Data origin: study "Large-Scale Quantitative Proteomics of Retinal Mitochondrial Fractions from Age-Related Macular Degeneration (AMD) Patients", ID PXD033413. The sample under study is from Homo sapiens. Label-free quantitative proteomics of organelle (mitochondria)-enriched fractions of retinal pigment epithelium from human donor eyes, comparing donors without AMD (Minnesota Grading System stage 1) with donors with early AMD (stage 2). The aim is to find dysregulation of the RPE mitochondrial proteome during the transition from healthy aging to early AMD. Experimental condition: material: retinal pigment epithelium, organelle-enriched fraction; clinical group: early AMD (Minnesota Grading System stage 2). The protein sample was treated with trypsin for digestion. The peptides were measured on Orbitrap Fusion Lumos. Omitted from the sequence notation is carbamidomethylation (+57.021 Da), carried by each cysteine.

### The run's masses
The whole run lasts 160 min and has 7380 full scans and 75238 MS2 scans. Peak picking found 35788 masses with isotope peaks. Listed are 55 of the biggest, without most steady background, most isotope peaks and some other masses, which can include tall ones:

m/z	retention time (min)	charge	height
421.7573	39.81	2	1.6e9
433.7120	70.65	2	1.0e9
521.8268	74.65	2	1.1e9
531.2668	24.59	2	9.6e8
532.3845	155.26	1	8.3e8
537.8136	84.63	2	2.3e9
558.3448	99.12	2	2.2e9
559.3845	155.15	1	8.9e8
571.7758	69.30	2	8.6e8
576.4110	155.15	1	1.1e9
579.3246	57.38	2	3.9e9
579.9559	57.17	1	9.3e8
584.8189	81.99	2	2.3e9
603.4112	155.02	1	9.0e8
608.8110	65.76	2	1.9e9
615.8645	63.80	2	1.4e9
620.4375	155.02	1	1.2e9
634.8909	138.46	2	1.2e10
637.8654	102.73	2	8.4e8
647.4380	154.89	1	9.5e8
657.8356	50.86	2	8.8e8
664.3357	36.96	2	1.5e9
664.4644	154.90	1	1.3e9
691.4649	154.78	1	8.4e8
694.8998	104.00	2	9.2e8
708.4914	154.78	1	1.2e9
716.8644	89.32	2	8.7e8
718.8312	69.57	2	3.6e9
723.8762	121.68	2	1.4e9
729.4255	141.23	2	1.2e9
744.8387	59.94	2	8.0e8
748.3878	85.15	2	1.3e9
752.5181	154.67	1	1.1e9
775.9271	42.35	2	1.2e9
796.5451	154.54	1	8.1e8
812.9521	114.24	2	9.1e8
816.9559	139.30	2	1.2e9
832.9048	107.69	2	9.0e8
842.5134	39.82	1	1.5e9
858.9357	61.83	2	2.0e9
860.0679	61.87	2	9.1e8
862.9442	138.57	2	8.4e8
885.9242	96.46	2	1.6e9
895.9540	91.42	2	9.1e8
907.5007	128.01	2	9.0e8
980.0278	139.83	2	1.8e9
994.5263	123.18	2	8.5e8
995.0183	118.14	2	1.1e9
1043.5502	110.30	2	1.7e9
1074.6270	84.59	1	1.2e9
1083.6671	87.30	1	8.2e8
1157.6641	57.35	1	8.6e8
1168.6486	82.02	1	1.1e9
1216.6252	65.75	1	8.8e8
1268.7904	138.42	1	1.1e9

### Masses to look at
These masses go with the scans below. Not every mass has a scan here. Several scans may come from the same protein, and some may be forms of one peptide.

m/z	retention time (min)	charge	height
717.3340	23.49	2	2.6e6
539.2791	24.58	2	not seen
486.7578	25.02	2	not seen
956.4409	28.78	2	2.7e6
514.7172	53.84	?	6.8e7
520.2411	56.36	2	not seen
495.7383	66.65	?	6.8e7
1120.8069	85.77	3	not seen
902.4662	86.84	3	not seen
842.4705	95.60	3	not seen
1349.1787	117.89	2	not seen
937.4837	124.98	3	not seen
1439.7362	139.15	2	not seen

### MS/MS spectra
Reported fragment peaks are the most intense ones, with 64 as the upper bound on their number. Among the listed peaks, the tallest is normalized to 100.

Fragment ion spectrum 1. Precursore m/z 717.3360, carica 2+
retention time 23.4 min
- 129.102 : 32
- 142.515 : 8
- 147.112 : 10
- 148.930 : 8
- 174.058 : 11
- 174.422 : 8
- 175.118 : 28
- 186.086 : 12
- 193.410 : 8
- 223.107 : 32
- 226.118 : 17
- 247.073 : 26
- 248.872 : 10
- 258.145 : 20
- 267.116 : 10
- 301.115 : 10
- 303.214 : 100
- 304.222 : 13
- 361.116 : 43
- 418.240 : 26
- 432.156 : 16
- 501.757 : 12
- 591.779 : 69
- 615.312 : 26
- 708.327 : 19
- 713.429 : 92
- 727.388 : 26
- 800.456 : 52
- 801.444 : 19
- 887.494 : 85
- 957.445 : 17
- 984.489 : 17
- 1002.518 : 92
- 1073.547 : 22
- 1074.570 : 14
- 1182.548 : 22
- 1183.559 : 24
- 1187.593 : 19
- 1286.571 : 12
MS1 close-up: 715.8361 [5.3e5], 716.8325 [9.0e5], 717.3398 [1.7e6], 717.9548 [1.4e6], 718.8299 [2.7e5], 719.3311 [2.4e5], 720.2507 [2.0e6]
What it could be:
1) MDNADSSPVVDKR: 0.99
Protein: Kinectin (KTN1, Q86UP2)
Peak annotations:
175.12,y1
186.09,internal NA
247.07,b2
301.12,internal DNA
303.21,y2
361.12,b3
418.24,y3
432.16,b4
501.76,y9^2
708.33,precursor-18^2
713.43,y6
800.46,y7
887.49,y8
1002.52,y9
1073.55,y10
1187.59,y11

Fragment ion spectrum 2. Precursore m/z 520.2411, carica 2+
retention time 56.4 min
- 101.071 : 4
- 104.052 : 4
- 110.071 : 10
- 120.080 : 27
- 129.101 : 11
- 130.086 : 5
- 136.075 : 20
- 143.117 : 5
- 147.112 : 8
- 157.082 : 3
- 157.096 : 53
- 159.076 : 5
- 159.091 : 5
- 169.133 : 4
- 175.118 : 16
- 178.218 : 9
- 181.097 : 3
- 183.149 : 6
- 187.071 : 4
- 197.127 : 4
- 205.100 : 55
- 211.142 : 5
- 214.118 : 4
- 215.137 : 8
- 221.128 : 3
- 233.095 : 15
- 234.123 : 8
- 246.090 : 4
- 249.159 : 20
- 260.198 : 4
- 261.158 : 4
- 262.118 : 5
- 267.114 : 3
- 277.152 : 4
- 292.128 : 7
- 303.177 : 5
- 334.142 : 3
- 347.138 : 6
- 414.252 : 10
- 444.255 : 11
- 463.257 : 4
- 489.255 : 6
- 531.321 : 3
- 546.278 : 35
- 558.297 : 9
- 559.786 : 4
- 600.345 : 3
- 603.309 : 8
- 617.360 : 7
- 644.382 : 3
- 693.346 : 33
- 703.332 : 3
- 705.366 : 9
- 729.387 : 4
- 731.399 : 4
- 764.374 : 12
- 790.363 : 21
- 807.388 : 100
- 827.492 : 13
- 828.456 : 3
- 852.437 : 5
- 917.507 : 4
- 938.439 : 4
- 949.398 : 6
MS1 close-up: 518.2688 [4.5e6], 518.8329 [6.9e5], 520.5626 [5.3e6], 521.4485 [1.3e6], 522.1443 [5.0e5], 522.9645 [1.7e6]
What it could be:
1) TMNFGWQR: 0.99
Protein: Proton-coupled zinc antiporter SLC30A2 (SLC30A2, Q9BRI3)
Peak annotations:
101.07,immonium Q
104.05,immonium M
120.08,immonium F
159.09,immonium W
175.12,y1
205.10,a2
233.10,b2
234.12,internal NF-28
246.09,internal MN
262.12,internal NF
303.18,y2
347.14,b3
489.26,y3
546.28,y4
693.35,y5
790.36,y6-17
807.39,y6
Probable second peptide in the scan: DAFFNPATR (2+), giving b2 187.07, y4 444.26, y5 558.30, y6 705.37, y7 852.44

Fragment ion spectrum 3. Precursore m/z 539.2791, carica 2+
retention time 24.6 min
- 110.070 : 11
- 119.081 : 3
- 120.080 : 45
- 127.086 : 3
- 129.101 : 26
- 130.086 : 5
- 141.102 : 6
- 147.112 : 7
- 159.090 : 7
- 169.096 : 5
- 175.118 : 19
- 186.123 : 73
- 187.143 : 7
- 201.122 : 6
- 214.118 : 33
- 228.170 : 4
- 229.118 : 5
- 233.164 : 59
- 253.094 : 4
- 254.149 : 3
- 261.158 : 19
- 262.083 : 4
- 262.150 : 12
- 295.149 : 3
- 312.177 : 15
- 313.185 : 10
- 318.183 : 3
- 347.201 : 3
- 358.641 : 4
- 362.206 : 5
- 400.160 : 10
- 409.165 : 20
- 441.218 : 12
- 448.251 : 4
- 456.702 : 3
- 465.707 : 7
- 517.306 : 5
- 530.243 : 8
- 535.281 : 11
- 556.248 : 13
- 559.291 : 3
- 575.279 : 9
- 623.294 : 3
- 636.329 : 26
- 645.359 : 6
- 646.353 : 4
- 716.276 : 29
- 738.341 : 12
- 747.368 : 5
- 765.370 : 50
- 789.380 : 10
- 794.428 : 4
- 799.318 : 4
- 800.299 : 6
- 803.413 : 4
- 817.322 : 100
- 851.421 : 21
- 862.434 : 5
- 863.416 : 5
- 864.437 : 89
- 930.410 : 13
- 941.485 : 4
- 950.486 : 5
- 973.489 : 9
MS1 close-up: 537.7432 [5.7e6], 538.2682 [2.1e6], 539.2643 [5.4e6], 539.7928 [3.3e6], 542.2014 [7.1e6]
What it could be:
1) NVVETSSSVR: 0.99
Protein: Kinectin (KTN1, Q86UP2)
Peak annotations:
175.12,y1
186.12,a2
214.12,b2
313.19,b3
448.25,y4
535.28,y5
636.33,y6
765.37,y7
864.44,y8

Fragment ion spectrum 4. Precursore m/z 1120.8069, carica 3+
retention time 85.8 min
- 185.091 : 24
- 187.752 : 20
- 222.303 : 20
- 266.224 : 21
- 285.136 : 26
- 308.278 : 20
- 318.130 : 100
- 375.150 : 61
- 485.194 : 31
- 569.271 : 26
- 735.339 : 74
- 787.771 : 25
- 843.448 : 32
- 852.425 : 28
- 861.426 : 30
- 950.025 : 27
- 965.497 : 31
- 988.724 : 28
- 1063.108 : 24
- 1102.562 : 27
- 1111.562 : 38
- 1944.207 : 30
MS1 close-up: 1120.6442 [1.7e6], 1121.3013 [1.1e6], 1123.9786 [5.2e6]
What it could be:
1) FHFHTVTIQIEDYSEDMKDCQACQGPSD at M+2: 0.60
Protein: Proton-coupled zinc antiporter SLC30A2 (SLC30A2, Q9BRI3), if the peptide is right
Peak annotations:
185.09,internal PS
285.14,b2
318.13,y3
375.15,y4
485.19,y5-18
569.27,b4
852.43,b7-18
965.50,b8-18
1111.56,b9

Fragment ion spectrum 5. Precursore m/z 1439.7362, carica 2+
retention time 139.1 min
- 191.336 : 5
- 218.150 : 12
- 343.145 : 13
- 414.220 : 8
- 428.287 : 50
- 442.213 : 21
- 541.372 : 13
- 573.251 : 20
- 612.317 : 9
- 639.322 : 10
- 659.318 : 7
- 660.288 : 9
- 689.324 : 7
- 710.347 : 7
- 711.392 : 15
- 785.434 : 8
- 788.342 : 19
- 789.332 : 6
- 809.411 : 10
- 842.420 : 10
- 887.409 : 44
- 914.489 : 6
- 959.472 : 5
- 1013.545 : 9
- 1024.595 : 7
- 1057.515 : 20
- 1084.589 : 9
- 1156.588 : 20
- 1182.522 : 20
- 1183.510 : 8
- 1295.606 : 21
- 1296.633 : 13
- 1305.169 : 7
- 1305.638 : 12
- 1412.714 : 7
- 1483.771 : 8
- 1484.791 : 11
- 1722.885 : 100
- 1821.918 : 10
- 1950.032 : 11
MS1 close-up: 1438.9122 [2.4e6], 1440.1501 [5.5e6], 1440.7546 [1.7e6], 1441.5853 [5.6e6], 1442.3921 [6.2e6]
What it could be:
1) GLVPMGGVMSGAVPAAAAQEAVEEDIPIAK: 0.99
Protein: Large ribosomal subunit protein bL12m (MRPL12, P52815)
Peak annotations:
218.15,y2
343.15,internal PMGG
428.29,y4
442.21,internal PMGGV
541.37,y5
573.25,internal PMGGVM
612.32,b7
711.39,b8
785.43,y7
842.42,b9
914.49,y8
1013.55,y9
1057.52,b12
1084.59,y10
1156.59,b13
1296.63,y27-17^2
1305.17,y27^2
1412.71,y13
1483.77,y14
1722.89,y17
1950.03,y20

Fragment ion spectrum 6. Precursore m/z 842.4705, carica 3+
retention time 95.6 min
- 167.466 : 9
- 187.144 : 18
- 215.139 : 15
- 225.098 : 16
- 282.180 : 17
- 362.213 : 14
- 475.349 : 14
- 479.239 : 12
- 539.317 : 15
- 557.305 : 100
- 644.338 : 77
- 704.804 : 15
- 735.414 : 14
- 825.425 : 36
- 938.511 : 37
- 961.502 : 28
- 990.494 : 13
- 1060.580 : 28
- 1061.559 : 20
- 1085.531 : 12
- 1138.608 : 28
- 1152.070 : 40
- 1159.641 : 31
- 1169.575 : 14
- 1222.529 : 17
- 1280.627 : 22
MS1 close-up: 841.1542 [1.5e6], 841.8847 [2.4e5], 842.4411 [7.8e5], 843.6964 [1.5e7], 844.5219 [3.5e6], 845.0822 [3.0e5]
What it could be:
1) FSTSVKPDVVVQVTVLAENNHIK at M+1: 0.90
Protein: Phosphorylase b kinase regulatory subunit alpha, liver isoform (PHKA2, P46019)
Peak annotations:
479.24,internal NNHI
825.43,y7
938.51,y8
961.50,b9
1060.58,b10
1159.64,b11

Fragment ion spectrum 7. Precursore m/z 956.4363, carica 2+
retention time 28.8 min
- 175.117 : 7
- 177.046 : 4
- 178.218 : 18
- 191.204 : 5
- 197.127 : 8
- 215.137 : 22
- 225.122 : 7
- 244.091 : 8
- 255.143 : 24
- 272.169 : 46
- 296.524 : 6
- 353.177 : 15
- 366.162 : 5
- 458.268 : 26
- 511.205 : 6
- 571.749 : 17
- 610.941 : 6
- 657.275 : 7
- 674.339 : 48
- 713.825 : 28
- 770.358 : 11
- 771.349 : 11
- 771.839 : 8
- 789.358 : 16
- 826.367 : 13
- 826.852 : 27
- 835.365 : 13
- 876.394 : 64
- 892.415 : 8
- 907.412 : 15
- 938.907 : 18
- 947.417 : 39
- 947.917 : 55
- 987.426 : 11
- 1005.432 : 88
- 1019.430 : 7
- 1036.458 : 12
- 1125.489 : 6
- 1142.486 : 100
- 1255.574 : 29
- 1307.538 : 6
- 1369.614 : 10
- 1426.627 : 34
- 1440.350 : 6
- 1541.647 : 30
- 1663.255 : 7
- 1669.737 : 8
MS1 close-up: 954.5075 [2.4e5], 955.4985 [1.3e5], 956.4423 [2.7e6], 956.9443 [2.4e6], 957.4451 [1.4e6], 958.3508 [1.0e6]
What it could be:
1) EIQN(+0.98)GNLHESDSESVPR: 0.99
Protein: Kinectin (KTN1, Q86UP2)
Peak annotations:
175.12,y1
197.13,internal VP
215.14,a2
225.12,b2-18
244.09,internal QN(+0.98)
255.14,y2-17
272.17,y2
353.18,b3-18
458.27,y4
571.75,y10^2
657.28,b6
674.34,y6
713.83,y13^2
770.36,b7
789.36,y7
826.37,y15-18^2
826.85,y15-17^2
835.37,y15^2
876.39,y8
907.41,b8
947.42,precursor-18^2
947.92,precursor-17^2
987.43,y9-18
1005.43,y9
1019.43,b9-17
1036.46,b9
1142.49,y10
1255.57,y11
1307.54,b12-18
1369.61,y12
1426.63,y13
1541.65,y14
1669.74,y15

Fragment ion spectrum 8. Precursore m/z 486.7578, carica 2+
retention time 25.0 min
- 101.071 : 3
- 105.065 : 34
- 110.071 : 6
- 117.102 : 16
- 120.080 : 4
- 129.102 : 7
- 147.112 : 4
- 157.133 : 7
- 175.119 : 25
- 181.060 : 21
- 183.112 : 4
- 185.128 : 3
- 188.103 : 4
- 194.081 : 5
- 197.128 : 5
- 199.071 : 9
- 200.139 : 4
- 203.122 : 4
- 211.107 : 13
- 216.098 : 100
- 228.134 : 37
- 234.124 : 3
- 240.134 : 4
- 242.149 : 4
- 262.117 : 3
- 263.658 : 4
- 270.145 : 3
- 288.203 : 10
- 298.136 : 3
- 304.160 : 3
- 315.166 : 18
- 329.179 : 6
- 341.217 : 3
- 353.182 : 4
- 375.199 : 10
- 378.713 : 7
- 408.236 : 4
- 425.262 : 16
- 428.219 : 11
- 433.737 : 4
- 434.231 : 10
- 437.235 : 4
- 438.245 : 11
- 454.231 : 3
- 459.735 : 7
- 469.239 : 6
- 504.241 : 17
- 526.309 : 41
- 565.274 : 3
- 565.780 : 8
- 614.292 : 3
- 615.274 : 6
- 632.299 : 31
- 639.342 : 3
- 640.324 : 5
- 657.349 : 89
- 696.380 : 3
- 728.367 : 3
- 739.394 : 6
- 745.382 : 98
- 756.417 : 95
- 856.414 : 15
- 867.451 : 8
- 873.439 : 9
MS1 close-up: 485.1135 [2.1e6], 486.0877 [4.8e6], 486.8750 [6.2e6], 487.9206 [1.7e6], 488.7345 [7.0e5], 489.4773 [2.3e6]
What it could be:
1) VQLQEAER: 0.99
Protein: Kinectin (KTN1, Q86UP2)
Peak annotations:
101.07,immonium Q
175.12,y1
200.14,a2
211.11,b2-17
228.13,b2
304.16,y2
341.22,b3
375.20,y3
428.22,y7-18^2
504.24,y4
614.29,y5-18
615.27,y5-17
632.30,y5
745.38,y6
856.41,y7-17
873.44,y7
Probable second peptide in the scan: SQVMTHLR (2+), giving b2 216.10, y2 288.20, b3 315.17, y3 425.26, y4 526.31, y5 657.35, y6 756.42

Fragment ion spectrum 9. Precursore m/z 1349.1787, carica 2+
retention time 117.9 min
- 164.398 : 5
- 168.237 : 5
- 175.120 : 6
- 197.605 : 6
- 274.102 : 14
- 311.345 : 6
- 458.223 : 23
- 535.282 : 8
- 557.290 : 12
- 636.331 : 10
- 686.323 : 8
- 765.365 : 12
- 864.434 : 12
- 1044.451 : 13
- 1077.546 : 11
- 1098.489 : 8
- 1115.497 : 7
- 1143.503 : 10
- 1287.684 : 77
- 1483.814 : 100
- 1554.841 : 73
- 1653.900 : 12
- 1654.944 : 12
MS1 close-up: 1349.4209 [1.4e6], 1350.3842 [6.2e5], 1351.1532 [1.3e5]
Against scan 3, the neutral mass is about 1619.80 Da heavier. The peaks in common include that scan's y1, y5, y6, y7 and y8.
What it could be:
1) SDALAVEDDQVAPVPLNVVETSSSVR: 0.99
Protein: Kinectin (KTN1, Q86UP2)
Peak annotations:
175.12,y1
274.10,b3
458.22,b5
535.28,y5
557.29,b6
636.33,y6
686.32,b7
765.37,y7
864.43,y8
1044.45,b10
1077.55,y10
1143.50,b11
1287.68,y12
1483.81,y14
1554.84,y15
1653.90,y16

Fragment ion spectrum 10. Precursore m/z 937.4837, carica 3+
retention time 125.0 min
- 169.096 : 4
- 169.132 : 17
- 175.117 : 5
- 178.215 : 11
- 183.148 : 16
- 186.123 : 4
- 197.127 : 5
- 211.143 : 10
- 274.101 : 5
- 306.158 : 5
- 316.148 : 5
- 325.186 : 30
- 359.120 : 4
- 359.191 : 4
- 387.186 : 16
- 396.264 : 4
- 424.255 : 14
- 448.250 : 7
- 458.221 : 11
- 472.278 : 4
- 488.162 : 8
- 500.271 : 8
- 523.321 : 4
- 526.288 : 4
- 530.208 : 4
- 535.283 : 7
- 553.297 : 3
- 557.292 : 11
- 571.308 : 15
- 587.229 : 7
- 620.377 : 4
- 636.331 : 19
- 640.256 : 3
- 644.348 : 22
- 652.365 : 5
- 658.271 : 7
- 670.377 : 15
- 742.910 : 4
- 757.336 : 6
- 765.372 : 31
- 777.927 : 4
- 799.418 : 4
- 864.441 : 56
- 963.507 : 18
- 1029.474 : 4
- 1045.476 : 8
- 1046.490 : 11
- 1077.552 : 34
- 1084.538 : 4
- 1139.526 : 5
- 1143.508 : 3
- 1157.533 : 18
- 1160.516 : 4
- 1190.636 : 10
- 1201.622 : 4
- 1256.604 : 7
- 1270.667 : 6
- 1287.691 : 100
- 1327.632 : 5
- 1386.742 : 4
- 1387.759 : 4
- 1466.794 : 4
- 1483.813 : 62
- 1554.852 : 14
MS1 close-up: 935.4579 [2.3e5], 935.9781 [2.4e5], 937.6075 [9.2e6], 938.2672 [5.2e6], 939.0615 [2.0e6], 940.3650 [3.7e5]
Relative to scan 9, this peptide measures about 113.09 Da heavier. The peaks in common include that scan's y5, y6, y7, y8, y10, y12, y14 and y15. Moved by the same mass: scan 9's b3 to 387.19 (b4 here), b5 to 571.31 (b6 here), b6 to 670.38 (b7 here), b7 to 799.42 (b8 here), b10 to 1157.53 (b11 here).
What it could be:
1) LSDALAVEDDQVAPVPLNVVETSSSVR: 0.99
Protein: Kinectin (KTN1, Q86UP2)
Peak annotations:
169.10,internal AP
169.13,internal PV-28
175.12,y1
183.15,internal PL-28
197.13,internal PV
211.14,internal PL
274.10,internal SDA
316.15,b3
325.19,internal PLN
359.12,internal DDQ
359.19,a4
387.19,b4
424.26,internal VPLN
448.25,y4
472.28,a5
488.16,internal EDDQ
500.27,b5
523.32,internal PLNVV
535.28,y5
553.30,b6-18
571.31,b6
620.38,internal PVPLNV
636.33,y6
644.35,y12^2
652.37,b7-18
670.38,b7
765.37,y7
777.93,y15^2
799.42,b8
864.44,y8
963.51,y9
1029.47,b10
1077.55,y10
1139.53,b11-18
1157.53,b11
1190.64,y11
1256.60,b12
1270.67,y12-17
1287.69,y12
1327.63,b13
1466.79,y14-17
1483.81,y14
1554.85,y15

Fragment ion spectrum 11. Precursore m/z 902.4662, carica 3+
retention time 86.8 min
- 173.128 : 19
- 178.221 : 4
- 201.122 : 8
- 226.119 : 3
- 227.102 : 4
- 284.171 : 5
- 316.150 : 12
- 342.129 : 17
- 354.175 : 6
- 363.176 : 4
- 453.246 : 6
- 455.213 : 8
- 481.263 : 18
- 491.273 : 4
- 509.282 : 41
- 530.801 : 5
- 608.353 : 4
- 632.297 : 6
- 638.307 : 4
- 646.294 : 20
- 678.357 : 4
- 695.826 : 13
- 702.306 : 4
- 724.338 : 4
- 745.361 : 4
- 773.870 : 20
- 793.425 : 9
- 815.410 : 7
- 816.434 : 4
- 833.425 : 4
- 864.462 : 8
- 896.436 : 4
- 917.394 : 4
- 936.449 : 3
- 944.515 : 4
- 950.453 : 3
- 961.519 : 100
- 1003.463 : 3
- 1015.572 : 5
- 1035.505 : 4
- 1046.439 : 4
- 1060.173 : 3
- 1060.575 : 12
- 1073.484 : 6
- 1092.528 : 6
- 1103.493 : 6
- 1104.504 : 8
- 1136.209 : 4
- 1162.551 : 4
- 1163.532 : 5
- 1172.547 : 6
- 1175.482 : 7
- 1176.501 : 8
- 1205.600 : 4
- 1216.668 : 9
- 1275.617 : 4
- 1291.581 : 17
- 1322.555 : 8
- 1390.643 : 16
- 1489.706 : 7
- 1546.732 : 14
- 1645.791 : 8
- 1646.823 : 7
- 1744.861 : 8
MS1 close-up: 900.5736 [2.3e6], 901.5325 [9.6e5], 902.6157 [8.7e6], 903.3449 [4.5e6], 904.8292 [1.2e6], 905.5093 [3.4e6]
What it could be:
1) DPEIQEALHEEVVGVVPAGQVPQHK: 0.98
Protein: Sterol 26-hydroxylase, mitochondrial (CYP27A1, Q02318)
Peak annotations:
226.12,internal PQ
227.10,internal PE
284.17,y2
342.13,b3
354.18,internal PAGQ
363.18,internal PQH
453.25,internal QVPQ
455.21,b4
481.26,y9^2
491.27,y4-18
509.28,y4
530.80,y10^2
608.35,y5
646.29,b11^2
695.83,b12^2
745.36,b13^2
773.87,b14^2
793.43,y7
864.46,y8
896.44,b8
961.52,y9
1060.58,y10
1162.55,b10
1216.67,y12
1291.58,b11
1390.64,b12
1489.71,b13
1546.73,b14
1645.79,b15
1744.86,b16

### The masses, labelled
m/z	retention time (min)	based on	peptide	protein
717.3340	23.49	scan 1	MDNADSSPVVDKR	KTN1
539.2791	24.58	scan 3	NVVETSSSVR	KTN1
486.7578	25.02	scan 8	VQLQEAER	KTN1
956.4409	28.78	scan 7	EIQN(+0.98)GNLHESDSESVPR	KTN1
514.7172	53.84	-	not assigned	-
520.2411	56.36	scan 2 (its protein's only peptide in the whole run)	TMNFGWQR	SLC30A2 (rests on one peptide)
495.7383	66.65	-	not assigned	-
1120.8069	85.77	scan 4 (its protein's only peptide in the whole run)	FHFHTVTIQIEDYSEDMKDCQACQGPSD at M+2 (uncertain)	SLC30A2, if the peptide is right (rests on one peptide)
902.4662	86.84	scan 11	DPEIQEALHEEVVGVVPAGQVPQHK	CYP27A1
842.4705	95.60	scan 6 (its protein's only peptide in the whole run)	FSTSVKPDVVVQVTVLAENNHIK at M+1	PHKA2 (rests on one peptide)
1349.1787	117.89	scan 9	SDALAVEDDQVAPVPLNVVETSSSVR	KTN1
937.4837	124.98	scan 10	LSDALAVEDDQVAPVPLNVVETSSSVR	KTN1
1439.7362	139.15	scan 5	GLVPMGGVMSGAVPAAAAQEAVEEDIPIAK	MRPL12

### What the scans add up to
- Scans 1, 3, 7, 8, 9 and 10: 6 peptides of Kinectin (KTN1, Q86UP2). These scans cover residues 66-82, 86-112, 237-249 and 488-495 of its 1357 residues.